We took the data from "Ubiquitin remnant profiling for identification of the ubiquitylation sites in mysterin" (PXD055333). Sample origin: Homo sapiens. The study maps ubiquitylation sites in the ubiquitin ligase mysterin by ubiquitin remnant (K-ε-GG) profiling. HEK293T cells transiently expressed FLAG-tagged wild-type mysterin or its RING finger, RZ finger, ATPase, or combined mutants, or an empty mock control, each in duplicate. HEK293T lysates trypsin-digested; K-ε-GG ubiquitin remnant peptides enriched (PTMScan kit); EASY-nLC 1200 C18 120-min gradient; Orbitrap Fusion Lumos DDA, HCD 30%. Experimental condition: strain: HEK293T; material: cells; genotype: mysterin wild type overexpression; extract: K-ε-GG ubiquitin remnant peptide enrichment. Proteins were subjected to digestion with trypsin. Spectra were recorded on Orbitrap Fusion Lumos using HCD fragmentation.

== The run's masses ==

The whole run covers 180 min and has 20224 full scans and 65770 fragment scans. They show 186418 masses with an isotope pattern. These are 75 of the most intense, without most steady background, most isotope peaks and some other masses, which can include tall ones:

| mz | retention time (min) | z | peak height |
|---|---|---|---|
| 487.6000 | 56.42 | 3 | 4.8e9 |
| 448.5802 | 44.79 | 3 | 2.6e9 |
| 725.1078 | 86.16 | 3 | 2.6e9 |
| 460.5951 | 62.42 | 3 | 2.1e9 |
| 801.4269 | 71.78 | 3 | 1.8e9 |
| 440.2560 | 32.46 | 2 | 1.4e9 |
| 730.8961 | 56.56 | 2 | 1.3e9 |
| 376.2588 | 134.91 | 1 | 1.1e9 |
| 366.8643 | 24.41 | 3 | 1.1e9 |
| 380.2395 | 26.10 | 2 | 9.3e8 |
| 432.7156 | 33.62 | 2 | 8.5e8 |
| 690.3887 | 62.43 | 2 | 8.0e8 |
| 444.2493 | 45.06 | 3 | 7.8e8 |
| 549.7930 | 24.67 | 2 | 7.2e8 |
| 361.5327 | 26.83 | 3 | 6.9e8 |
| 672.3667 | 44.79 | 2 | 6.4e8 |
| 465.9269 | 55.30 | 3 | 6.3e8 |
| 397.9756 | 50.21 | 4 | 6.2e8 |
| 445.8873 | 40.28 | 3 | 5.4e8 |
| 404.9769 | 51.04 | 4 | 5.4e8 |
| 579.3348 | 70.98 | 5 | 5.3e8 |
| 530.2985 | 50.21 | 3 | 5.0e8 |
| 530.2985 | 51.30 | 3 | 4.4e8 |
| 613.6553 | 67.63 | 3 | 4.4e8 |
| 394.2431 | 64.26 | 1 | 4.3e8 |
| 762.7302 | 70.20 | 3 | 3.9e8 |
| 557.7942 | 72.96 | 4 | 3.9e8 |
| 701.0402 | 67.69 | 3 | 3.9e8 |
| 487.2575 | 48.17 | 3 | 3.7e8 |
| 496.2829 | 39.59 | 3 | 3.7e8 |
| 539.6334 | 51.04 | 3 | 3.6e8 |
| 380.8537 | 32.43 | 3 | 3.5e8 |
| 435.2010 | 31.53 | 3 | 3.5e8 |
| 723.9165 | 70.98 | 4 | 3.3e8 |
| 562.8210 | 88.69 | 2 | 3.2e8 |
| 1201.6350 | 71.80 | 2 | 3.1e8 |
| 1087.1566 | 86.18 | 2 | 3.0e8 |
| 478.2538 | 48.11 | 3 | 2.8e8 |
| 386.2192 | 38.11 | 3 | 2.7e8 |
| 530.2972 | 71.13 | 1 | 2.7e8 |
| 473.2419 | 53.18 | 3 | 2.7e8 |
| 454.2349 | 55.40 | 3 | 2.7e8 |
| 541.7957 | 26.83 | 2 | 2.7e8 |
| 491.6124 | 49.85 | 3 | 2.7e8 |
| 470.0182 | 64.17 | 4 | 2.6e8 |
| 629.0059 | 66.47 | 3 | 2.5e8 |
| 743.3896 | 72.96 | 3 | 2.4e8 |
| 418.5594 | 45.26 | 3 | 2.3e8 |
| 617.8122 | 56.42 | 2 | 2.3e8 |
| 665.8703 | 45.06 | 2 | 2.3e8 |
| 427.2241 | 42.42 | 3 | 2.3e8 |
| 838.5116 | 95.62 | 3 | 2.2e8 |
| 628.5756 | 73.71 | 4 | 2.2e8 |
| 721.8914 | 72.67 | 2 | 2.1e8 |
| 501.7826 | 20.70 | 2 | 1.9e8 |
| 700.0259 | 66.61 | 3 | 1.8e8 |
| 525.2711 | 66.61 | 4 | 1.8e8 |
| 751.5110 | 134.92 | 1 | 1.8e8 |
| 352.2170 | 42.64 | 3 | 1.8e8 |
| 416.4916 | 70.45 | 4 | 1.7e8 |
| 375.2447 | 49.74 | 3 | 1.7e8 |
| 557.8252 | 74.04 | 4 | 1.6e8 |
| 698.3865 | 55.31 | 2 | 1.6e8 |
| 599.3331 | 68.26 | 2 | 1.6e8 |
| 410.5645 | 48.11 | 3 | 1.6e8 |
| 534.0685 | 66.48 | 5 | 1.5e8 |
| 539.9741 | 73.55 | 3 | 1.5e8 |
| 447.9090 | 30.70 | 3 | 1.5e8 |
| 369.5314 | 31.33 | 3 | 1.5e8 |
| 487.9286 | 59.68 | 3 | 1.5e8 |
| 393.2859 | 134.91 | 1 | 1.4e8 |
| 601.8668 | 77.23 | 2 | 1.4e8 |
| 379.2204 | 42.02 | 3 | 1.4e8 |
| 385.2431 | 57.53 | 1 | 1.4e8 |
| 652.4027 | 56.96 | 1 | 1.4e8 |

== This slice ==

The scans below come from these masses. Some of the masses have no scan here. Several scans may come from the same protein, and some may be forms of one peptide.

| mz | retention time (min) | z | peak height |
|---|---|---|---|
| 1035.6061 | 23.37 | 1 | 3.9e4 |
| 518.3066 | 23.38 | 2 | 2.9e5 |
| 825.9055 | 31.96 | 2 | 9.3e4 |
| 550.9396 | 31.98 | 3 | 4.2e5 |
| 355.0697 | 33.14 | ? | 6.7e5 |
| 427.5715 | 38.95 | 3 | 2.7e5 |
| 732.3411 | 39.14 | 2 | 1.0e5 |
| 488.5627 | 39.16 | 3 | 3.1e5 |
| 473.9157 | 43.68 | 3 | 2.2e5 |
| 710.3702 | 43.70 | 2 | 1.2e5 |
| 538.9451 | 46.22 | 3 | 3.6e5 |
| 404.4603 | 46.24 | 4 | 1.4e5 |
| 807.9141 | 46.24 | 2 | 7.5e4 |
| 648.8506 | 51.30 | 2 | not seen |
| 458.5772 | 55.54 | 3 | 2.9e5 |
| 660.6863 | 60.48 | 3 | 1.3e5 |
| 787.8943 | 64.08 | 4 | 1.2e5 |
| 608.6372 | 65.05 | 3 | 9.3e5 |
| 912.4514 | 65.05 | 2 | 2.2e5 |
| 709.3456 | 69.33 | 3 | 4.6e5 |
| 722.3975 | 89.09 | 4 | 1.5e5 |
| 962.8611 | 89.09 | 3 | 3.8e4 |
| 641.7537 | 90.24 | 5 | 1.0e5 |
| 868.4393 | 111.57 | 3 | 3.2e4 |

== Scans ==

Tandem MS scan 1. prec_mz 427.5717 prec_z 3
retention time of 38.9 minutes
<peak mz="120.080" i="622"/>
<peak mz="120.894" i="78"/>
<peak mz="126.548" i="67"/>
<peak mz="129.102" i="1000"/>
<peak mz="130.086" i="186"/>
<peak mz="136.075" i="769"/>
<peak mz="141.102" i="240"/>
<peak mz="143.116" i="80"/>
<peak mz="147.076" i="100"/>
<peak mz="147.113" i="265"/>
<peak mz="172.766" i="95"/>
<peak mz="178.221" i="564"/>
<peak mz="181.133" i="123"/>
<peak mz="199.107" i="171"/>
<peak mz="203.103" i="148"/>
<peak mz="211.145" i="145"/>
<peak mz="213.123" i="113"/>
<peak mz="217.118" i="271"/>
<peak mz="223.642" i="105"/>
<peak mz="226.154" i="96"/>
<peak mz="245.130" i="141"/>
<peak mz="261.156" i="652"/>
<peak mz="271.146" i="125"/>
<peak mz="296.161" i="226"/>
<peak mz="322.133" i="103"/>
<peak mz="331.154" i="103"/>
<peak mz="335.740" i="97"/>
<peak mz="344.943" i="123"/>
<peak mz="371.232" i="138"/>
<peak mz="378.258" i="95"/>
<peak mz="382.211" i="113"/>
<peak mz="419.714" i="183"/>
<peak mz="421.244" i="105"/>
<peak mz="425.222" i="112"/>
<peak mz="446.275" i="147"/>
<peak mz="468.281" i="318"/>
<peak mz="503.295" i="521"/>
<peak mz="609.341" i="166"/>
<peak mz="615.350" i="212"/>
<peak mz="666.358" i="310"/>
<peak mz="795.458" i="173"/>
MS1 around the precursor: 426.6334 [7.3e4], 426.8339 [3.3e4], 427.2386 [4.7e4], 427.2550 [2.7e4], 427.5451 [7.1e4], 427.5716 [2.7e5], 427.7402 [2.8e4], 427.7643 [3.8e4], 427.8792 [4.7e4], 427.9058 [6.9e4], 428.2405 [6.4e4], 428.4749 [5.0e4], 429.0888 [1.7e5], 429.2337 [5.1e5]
Proposed sequence: KIEPFYK[+114.0429]GGK (99%)
Protein: Transducin beta-like protein 3 (TBL3, Q12788)
Annotated peaks: imm. F (120.08) | y1-H2O+ (129.10) | y1-NH3+ (130.09) | imm. Y (136.08) | y1+ (147.11) | internal PF (245.13) | y3+ (261.16) | b3+ (371.23) | b4+ (468.28) | y4+ (503.30) | b5+ (615.35) | y5+ (666.36)

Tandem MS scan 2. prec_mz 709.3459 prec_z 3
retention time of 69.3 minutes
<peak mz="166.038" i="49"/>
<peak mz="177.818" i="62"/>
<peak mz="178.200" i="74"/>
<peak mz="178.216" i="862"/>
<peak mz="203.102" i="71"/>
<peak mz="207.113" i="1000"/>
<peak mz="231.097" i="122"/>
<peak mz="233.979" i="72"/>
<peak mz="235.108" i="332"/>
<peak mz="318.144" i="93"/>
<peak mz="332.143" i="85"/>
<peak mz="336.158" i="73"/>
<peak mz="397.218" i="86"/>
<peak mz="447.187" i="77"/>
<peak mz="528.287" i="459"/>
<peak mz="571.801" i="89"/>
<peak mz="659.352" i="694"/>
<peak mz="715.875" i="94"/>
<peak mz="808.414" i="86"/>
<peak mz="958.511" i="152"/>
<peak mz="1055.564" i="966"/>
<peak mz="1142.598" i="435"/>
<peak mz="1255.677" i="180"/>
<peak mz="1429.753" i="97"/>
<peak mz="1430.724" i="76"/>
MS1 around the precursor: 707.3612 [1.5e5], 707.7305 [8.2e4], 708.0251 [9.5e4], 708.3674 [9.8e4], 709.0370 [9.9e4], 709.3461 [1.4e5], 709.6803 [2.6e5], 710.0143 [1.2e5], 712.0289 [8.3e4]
Proposed sequence: SFTETMSSLSPGK[+114.0429]PWQTK (90%)
Protein: MYG1 exonuclease (MYG1, Q9HB07)
Annotated peaks: internal TE-CO (203.10) | a2+ (207.11) | internal TE (231.10) | b2+ (235.11) | b3-H2O+ (318.14) | internal TET (332.14) | b3+ (336.16) | internal PGK[+114.0429] (397.22) | b4-H2O+ (447.19) | y8++ (528.29) | y9++ (571.80) | y5+ (659.35) | internal PGK[+114.0429]PWQ (808.41) | y7+ (958.51) | y8+ (1055.56) | y9+ (1142.60) | y10+ (1255.68) | y12+ (1429.75)

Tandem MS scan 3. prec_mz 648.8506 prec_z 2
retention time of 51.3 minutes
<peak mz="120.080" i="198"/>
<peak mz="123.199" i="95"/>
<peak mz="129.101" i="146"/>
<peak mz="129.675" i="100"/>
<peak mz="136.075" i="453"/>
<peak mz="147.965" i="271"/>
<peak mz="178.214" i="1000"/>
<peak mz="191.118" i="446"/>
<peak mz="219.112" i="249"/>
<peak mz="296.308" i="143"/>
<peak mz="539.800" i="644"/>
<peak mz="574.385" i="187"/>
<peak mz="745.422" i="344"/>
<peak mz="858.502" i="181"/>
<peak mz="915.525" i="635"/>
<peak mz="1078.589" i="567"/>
Proposed sequence: AFYGLK[+114.0429]QVEK (85%)
Protein: Protein pelota homolog (PELO, Q9BRX2)
Annotated peaks: imm. F (120.08) | y1-H2O+ (129.10) | imm. Y (136.08) | a2+ (191.12) | b2+ (219.11) | y8++ (539.80) | y5+ (745.42) | y6+ (858.50) | y7+ (915.53) | y8+ (1078.59)

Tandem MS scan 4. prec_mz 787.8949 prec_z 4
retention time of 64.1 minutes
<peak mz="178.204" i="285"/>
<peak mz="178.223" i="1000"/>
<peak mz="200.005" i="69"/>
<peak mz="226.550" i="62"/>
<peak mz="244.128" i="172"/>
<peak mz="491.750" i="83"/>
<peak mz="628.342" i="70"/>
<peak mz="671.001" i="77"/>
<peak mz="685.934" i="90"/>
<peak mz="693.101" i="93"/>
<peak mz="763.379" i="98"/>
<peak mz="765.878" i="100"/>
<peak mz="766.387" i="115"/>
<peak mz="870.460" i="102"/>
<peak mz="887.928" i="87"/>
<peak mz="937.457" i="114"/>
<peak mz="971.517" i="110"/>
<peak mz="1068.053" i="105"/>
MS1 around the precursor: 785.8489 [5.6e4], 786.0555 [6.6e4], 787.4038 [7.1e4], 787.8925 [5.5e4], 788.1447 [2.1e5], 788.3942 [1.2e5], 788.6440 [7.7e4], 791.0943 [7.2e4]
Proposed sequence: VK[+114.0429]GTNIQENEYVKMGAYHTIELEPNR picked at isotope +1 (35%) or VKGTNIQENEYVK[+114.0429]MGAYHTIELEPNR picked at isotope +1 (25%)
Localization is not certain.
Protein: Protein pelota homolog (PELO, Q9BRX2), if the peptide is right
Annotated peaks (first sequence): y5+ (628.34) | y13++ (765.88) | y13++ 13C (766.39) | y7+ (870.46) | y8+ (971.52)

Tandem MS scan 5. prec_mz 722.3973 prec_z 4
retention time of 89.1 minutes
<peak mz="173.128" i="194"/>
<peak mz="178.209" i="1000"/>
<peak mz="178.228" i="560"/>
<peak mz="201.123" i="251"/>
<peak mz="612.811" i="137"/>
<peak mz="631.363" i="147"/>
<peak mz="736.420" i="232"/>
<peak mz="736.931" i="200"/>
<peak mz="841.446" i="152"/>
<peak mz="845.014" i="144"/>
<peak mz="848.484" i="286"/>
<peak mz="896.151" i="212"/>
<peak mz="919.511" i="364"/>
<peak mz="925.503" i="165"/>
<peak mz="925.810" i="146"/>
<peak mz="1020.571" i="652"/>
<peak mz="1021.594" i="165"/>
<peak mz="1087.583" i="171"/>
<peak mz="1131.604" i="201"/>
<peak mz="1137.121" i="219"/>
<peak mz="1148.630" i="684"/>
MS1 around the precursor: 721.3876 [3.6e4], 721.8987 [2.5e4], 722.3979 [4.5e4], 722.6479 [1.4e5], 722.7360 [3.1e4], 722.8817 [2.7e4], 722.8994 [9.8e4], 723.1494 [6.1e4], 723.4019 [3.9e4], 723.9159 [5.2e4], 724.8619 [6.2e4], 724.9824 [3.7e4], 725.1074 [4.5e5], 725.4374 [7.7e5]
Proposed sequence: ISDSVLVDIKDTEPLIQTAK[+114.0429]TTLGSK (90%)
Protein: T-complex protein 1 subunit epsilon (CCT5, P48643)
Annotated peaks: a2+ (173.13) | b2+ (201.12) | y11++ (631.36) | y13++ (736.42) | y7+ (848.48) | y24+++ (896.15) | y8+ (919.51) | b17-NH3++ (925.50) | y9+ (1020.57) | y10-NH3+ (1131.60) | y10+ (1148.63)

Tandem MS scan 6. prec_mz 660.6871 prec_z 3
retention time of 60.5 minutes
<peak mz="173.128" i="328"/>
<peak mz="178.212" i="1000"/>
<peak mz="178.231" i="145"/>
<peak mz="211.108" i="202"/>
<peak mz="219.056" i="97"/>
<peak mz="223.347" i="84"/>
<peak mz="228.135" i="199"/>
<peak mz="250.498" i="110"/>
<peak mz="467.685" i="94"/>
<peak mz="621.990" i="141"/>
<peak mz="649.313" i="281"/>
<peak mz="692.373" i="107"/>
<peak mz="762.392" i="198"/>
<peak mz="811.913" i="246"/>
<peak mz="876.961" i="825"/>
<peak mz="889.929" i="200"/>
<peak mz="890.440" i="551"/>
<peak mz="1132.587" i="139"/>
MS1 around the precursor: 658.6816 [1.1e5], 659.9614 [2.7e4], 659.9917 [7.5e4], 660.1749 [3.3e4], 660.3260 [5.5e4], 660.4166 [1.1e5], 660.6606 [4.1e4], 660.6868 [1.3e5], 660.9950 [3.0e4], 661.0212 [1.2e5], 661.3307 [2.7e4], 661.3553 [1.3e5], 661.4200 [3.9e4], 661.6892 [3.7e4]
Proposed sequence: VQLQEHLK[+114.0429]QLSNLC[+57.0215]R (90%)
Protein: Metaxin-3 (MTX3, Q5HYI7)
Annotated peaks: b2-NH3+ (211.11) | b2+ (228.14) | y5+ (649.31) | y6+ (762.39) | y12-NH3++ (811.91) | y13++ (876.96) | y7+ (890.44) | y8+ (1132.59)

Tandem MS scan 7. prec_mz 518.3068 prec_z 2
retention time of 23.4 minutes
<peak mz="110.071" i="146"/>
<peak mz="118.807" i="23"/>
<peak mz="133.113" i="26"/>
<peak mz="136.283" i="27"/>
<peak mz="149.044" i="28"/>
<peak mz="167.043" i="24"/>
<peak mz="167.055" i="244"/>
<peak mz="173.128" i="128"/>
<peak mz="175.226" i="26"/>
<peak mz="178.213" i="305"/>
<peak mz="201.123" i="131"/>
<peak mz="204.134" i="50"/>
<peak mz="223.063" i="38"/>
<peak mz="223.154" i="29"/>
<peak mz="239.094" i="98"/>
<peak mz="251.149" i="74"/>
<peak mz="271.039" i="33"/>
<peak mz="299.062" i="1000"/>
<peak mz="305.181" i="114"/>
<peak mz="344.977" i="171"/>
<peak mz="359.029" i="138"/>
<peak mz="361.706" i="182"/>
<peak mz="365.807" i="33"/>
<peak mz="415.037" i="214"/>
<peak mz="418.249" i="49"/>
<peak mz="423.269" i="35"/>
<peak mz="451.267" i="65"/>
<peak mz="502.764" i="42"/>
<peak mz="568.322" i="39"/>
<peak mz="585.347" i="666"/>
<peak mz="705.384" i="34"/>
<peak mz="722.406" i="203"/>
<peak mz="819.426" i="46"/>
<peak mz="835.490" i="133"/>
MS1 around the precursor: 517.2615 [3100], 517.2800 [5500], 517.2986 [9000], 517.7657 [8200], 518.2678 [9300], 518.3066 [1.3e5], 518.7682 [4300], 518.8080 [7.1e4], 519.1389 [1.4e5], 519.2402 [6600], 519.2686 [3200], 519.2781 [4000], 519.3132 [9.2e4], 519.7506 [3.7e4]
Proposed sequence: TVIHPK[+114.0429]AR (90%)
Protein: Dynactin subunit 6 (DCTN6, O00399)
Annotated peaks: imm. H (110.07) | a2+ (173.13) | b2+ (201.12) | y5++ (361.71) | y6++ (418.25) | a4+ (423.27) | b4+ (451.27) | y4-NH3+ (568.32) | y4+ (585.35) | y5-NH3+ (705.38) | y5+ (722.41) | y6+ (835.49)

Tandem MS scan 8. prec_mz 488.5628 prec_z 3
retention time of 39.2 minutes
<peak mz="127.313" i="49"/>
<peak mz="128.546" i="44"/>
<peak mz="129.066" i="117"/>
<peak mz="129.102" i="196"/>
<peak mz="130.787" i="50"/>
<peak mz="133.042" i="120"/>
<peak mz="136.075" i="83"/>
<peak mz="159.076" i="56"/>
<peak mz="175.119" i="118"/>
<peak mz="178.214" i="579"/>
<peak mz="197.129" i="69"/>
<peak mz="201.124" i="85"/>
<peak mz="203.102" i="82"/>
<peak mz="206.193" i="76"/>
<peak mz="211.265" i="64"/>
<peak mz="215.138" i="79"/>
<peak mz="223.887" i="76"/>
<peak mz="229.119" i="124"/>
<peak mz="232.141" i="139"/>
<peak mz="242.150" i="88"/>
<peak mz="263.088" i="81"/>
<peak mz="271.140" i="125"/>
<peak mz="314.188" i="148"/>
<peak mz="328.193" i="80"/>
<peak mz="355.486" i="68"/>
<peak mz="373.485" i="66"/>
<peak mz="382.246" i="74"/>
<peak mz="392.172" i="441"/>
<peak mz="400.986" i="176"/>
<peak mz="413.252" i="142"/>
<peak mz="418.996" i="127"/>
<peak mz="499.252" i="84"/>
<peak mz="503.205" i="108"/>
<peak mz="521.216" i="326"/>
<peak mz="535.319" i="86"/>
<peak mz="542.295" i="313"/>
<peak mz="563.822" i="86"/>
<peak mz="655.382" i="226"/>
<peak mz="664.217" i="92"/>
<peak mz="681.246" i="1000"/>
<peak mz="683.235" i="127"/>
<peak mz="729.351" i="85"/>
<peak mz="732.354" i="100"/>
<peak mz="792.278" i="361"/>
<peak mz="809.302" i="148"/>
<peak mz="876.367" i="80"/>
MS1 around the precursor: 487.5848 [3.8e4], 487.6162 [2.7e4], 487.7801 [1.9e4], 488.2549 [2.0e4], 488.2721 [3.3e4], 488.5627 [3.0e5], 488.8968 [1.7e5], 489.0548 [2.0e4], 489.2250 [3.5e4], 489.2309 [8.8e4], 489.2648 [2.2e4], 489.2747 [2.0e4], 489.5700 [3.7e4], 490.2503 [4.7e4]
Proposed sequence: AK[+114.0429]VELQC[+57.0215]EC[+57.0215]GR (99%)
Protein: Transcriptional repressor NF-X1 (NFX1, Q12986)
Annotated peaks: imm. C(cam) (133.04) | y1+ (175.12) | internal VE-CO (201.12) | internal VE (229.12) | y2+ (232.14) | internal LQ (242.15) | b5++ (328.19) | y3+ (392.17) | b3+ (413.25) | y4-H2O+ (503.21) | y4+ (521.22) | b4+ (542.30) | b5+ (655.38) | y5-NH3+ (664.22) | y5+ (681.25) | y6-NH3+ (792.28) | y6+ (809.30)

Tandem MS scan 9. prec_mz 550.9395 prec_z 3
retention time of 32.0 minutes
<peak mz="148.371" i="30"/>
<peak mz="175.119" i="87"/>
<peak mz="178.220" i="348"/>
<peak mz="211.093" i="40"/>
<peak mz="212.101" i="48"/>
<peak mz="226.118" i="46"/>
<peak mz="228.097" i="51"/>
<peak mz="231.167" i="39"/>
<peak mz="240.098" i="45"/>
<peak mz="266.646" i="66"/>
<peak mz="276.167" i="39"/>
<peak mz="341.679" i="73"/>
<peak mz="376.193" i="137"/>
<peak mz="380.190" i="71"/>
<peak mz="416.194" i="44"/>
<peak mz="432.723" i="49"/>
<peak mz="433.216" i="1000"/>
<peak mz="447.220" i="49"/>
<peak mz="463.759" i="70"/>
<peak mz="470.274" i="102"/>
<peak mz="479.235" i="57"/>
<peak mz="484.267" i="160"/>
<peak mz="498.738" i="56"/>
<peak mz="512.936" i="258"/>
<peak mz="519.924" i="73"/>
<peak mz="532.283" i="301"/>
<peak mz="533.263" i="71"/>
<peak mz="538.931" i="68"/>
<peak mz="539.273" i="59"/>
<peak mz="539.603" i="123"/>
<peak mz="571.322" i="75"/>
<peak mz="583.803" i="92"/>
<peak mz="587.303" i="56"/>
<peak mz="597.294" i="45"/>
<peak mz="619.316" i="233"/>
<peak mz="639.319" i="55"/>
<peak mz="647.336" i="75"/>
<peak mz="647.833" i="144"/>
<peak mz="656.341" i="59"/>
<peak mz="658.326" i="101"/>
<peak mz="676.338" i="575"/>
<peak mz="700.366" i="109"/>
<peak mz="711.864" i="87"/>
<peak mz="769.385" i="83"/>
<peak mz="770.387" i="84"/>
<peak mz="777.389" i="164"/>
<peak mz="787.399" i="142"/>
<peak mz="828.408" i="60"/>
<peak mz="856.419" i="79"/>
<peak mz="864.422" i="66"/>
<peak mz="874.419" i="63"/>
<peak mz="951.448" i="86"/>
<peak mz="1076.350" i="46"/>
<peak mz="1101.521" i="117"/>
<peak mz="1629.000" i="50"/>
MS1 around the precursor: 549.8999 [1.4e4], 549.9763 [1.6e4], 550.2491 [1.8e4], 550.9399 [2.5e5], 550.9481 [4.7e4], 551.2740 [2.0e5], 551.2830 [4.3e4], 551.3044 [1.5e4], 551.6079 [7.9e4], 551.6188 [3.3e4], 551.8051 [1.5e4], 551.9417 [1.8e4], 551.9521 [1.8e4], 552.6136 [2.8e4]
Proposed sequence: K[+114.0429]VQTESSTGSVGSNR (99%)
Protein: Protein pelota homolog (PELO, Q9BRX2)
Annotated peaks: y1+ (175.12) | y5++ (266.65) | b5-H2O++ (341.68) | y3+ (376.19) | y8-H2O++ (380.19) | y4-NH3+ (416.19) | y4+ (433.22) | b3+ (470.27) | b8-H2O++ (479.24) | y5+ (532.28) | b4+ (571.32) | y6+ (619.32) | y7-H2O+ (658.33) | y7+ (676.34) | b5+ (700.37) | b6-H2O+ (769.39) | y8+ (777.39) | b6+ (787.40) | b7-H2O+ (856.42) | y9+ (864.42) | b7+ (874.42) | y10+ (951.45) | b10-H2O+ (1101.52)

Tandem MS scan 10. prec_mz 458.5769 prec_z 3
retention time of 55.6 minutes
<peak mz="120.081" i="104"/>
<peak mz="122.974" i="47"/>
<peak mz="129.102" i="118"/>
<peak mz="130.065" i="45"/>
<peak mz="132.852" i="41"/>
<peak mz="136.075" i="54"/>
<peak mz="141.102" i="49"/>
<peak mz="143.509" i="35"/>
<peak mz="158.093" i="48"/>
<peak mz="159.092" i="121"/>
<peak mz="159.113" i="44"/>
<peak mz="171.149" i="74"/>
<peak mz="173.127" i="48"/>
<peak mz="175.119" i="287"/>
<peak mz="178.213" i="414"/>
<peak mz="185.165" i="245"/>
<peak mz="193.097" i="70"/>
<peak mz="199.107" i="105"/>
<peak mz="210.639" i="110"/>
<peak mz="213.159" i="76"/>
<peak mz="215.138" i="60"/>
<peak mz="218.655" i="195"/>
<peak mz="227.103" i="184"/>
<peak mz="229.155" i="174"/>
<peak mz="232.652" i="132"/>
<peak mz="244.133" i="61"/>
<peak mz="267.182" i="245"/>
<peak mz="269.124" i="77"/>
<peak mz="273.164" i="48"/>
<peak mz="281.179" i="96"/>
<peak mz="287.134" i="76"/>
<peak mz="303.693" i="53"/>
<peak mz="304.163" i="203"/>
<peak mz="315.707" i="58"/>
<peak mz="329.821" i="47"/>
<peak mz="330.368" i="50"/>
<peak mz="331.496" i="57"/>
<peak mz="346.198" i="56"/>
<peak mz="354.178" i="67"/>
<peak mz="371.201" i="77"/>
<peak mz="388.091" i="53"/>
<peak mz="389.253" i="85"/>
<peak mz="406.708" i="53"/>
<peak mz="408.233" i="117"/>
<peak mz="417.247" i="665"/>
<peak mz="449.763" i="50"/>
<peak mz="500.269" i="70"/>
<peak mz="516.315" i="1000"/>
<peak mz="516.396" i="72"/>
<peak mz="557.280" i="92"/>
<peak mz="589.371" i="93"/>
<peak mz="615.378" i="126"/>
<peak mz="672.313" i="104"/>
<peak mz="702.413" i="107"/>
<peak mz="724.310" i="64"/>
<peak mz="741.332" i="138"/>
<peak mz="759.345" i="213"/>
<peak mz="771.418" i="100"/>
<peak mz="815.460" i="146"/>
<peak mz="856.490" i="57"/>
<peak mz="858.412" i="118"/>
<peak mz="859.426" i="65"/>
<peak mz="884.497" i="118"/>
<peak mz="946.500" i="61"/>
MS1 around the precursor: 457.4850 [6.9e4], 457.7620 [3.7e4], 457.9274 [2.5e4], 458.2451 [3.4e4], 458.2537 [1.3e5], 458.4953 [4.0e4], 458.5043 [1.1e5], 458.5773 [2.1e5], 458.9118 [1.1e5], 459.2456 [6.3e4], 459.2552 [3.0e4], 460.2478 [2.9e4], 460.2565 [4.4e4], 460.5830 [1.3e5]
Proposed sequence: K[+114.0429]QWDSVVLER (99%)
Protein: Protein pelota homolog (PELO, Q9BRX2)
Annotated peaks: y1-NH3+ (158.09) | imm. W (159.09) | y1+ (175.12) | internal VL-CO (185.17) | internal VL (213.16) | y2-NH3+ (287.13) | y2+ (304.16) | b2-NH3+ (354.18) | b2+ (371.20) | y3+ (417.25) | y4+ (516.32) | b3+ (557.28) | y5+ (615.38) | b4+ (672.31) | y6+ (702.41) | b5-H2O+ (741.33) | b5+ (759.35) | b6+ (858.41)

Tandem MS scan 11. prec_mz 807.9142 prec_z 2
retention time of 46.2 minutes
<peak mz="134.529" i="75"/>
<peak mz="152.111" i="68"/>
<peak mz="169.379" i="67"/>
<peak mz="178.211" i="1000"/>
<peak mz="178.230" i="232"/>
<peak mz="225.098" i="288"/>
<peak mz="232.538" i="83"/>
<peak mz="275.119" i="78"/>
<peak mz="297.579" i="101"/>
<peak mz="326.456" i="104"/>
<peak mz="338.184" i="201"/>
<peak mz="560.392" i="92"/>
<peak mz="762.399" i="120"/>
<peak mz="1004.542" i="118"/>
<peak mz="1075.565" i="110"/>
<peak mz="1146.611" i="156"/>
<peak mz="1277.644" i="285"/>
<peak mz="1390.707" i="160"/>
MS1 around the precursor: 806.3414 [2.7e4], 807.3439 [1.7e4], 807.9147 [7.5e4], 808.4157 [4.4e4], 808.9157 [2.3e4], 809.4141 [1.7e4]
Proposed sequence: SHIMAAK[+114.0429]AVANTMR (90%)
Protein: T-complex protein 1 subunit epsilon (CCT5, P48643)
Annotated peaks: b2+ (225.10) | b3+ (338.18) | y7+ (762.40) | y8+ (1004.54) | y9+ (1075.57) | y10+ (1146.61) | y11+ (1277.64) | y12+ (1390.71)

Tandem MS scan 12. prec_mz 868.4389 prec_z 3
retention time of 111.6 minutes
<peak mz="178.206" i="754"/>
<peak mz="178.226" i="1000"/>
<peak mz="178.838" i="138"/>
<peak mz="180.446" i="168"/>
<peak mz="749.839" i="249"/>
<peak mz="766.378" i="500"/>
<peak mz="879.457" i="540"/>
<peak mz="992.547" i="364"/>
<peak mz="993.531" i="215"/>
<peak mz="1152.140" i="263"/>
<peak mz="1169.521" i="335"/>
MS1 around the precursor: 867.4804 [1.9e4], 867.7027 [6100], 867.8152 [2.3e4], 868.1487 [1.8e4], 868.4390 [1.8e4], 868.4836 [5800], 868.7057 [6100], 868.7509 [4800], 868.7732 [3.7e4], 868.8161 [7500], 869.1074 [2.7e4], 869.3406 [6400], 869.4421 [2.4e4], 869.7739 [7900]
Proposed sequence: [-17.0265]-QVEK[+114.0429]ANEAMAIDTLLISDELFR (60%)
Protein: Protein pelota homolog (PELO, Q9BRX2), if the peptide is right
Annotated peaks: b13++ (749.84) | y6+ (766.38) | y7+ (879.46) | y8+ (992.55) | b10+ (1169.52)

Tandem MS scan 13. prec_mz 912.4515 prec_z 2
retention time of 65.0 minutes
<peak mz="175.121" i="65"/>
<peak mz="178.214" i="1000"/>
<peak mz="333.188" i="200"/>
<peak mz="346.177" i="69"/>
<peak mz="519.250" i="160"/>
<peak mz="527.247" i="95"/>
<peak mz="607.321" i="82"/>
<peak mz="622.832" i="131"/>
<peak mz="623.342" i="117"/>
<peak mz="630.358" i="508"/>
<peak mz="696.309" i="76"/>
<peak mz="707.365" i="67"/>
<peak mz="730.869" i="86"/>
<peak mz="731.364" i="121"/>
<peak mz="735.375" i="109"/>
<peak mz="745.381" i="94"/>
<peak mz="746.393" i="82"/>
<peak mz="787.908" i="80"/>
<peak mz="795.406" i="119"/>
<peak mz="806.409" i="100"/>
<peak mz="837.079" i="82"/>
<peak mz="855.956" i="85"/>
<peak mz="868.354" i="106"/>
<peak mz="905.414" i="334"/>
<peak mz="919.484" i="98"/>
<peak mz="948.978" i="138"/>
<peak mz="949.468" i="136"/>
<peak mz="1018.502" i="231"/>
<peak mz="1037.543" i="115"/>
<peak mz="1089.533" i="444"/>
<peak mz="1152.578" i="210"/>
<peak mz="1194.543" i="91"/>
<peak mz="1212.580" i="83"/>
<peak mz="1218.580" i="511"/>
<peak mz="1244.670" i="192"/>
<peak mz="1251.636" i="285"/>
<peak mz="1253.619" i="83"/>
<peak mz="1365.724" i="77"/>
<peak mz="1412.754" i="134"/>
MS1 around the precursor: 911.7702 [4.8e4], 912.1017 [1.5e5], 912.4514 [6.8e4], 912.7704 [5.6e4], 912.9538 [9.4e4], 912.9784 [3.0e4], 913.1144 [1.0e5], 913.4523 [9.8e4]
Proposed sequence: YSLK[+114.0429]EALC[+57.0215]DPTVASR (99%)
Protein: Protein pelota homolog (PELO, Q9BRX2)
Annotated peaks: y1+ (175.12) | y3+ (333.19) | b3-H2O+ (346.18) | y6+ (630.36) | y12++ (730.87) | b5+ (735.38) | y7+ (745.38) | b6+ (806.41) | y8+ (905.41) | b7+ (919.48) | y9+ (1018.50) | y10+ (1089.53) | b9+ (1194.54) | y11+ (1218.58)

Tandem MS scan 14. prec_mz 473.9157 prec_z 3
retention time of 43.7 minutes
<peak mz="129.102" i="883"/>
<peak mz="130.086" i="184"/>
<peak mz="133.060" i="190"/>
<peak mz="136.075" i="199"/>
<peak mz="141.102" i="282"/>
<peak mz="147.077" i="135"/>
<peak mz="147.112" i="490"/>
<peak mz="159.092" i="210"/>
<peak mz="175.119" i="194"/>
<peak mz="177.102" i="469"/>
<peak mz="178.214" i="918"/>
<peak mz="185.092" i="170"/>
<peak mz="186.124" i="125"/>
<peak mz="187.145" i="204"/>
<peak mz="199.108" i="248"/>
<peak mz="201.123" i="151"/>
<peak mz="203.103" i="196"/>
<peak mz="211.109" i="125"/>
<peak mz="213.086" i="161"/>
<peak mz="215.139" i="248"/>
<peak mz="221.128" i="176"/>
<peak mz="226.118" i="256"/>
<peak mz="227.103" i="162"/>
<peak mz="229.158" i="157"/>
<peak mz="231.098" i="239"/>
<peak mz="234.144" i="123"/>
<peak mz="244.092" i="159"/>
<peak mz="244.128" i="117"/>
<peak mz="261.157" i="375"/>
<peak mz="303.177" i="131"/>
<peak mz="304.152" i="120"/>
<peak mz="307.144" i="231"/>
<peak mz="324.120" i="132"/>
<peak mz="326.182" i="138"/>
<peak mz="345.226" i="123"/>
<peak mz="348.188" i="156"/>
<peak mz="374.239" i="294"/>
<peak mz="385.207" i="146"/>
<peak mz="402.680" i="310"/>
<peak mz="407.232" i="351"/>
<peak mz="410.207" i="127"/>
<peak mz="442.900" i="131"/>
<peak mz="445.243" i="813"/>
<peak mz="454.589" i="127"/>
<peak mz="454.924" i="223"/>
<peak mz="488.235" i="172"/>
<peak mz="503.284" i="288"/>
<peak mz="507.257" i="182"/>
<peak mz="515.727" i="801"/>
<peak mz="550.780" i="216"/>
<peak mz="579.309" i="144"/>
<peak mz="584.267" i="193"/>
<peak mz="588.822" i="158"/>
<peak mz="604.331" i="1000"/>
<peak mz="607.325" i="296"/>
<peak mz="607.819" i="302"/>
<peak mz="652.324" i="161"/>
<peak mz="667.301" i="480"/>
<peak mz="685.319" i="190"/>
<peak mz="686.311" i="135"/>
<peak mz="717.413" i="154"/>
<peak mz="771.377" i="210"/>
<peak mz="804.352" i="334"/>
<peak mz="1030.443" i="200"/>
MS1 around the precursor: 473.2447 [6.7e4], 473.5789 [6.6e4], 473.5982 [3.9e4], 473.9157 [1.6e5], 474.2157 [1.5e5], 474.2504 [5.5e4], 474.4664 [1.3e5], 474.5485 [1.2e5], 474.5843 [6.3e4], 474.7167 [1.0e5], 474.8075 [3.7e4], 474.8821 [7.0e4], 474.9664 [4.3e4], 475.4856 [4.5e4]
Proposed sequence: ETEK[+114.0429]TLTELNK (99%)
Protein: Synaptosomal-associated protein 23 (SNAP23, O00161)
Annotated peaks: y1-H2O+ (129.10) | y1-NH3+ (130.09) | y1+ (147.11) | a2+ (203.10) | b2-H2O+ (213.09) | b2+ (231.10) | y2-NH3+ (244.13) | y2+ (261.16) | y3+ (374.24) | y4+ (503.28) | b4-H2O+ (584.27) | y5+ (604.33) | b5-H2O+ (685.32) | b5-NH3+ (686.31) | y6+ (717.41)

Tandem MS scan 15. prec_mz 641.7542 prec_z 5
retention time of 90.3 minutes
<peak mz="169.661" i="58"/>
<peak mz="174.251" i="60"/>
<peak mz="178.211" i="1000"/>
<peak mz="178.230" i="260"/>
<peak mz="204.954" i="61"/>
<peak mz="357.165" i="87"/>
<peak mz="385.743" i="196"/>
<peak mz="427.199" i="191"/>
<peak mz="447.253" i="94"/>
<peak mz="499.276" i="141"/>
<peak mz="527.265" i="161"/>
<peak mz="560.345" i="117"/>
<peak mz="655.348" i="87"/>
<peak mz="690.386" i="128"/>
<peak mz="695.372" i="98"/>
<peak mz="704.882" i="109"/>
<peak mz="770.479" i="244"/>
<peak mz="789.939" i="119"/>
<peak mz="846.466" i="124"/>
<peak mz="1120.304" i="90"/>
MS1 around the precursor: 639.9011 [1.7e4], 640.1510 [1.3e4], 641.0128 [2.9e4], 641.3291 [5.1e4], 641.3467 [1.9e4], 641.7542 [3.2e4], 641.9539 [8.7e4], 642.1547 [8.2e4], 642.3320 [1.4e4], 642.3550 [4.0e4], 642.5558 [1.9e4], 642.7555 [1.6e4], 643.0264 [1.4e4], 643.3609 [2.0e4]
Proposed sequence: VAIEHLDK[+114.0429]ISDSVLVDIKDTEPLIQTAK (30%) or VAIEHLDKISDSVLVDIK[+114.0429]DTEPLIQTAK (25%)
Localization is not certain.
Protein: T-complex protein 1 subunit epsilon (CCT5, P48643), if the peptide is right
Annotated peaks (first sequence): y7++ (385.74) | y4+ (447.25) | y5+ (560.35) | y7+ (770.48)

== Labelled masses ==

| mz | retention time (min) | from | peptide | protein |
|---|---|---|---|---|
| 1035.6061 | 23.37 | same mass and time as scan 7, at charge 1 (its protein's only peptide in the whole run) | TVIHPK[+114.0429]AR | DCTN6 (rests on one peptide) |
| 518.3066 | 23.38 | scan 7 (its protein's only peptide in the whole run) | TVIHPK[+114.0429]AR | DCTN6 (rests on one peptide) |
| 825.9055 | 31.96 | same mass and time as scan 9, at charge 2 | K[+114.0429]VQTESSTGSVGSNR | PELO |
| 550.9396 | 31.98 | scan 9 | K[+114.0429]VQTESSTGSVGSNR | PELO |
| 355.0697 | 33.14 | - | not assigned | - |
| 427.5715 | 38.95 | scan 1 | KIEPFYK[+114.0429]GGK | TBL3 |
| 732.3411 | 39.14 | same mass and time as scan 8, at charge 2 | AK[+114.0429]VELQC[+57.0215]EC[+57.0215]GR | NFX1 |
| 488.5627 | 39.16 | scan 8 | AK[+114.0429]VELQC[+57.0215]EC[+57.0215]GR | NFX1 |
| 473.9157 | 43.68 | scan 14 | ETEK[+114.0429]TLTELNK | SNAP23 |
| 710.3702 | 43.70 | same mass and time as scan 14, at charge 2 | ETEK[+114.0429]TLTELNK | SNAP23 |
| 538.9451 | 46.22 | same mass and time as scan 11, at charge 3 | SHIMAAK[+114.0429]AVANTMR | CCT5 |
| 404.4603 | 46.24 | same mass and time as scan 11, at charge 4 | SHIMAAK[+114.0429]AVANTMR | CCT5 |
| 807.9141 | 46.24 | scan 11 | SHIMAAK[+114.0429]AVANTMR | CCT5 |
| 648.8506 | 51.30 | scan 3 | AFYGLK[+114.0429]QVEK | PELO |
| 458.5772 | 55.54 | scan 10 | K[+114.0429]QWDSVVLER | PELO |
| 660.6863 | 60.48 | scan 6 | VQLQEHLK[+114.0429]QLSNLC[+57.0215]R | MTX3 |
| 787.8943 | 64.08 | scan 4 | VK[+114.0429]GTNIQENEYVKMGAYHTIELEPNR picked at isotope +1 (only a guess) | PELO, if the peptide is right |
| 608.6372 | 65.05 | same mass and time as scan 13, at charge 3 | YSLK[+114.0429]EALC[+57.0215]DPTVASR | PELO |
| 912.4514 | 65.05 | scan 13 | YSLK[+114.0429]EALC[+57.0215]DPTVASR | PELO |
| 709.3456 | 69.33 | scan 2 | SFTETMSSLSPGK[+114.0429]PWQTK | MYG1 |
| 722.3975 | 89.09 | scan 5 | ISDSVLVDIKDTEPLIQTAK[+114.0429]TTLGSK | CCT5 |
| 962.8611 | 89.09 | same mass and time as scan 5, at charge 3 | ISDSVLVDIKDTEPLIQTAK[+114.0429]TTLGSK | CCT5 |
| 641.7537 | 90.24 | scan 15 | VAIEHLDK[+114.0429]ISDSVLVDIKDTEPLIQTAK (only a guess) | CCT5, if the peptide is right |
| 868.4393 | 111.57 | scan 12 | [-17.0265]-QVEK[+114.0429]ANEAMAIDTLLISDELFR (uncertain) | PELO, if the peptide is right |

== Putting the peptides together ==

- Scans 3, 9, 10 and 13: 4 peptides of Protein pelota homolog (PELO, Q9BRX2). These scans cover residues 46-60, 115-124, 251-265 and 292-301 of its 385 residues. Scans 4 and 12 may belong here too.
- Scans 5 and 11: 2 peptides of T-complex protein 1 subunit epsilon (CCT5, P48643). These scans cover residues 36-49 and 151-176 of its 541 residues. Scan 15 may belong here too.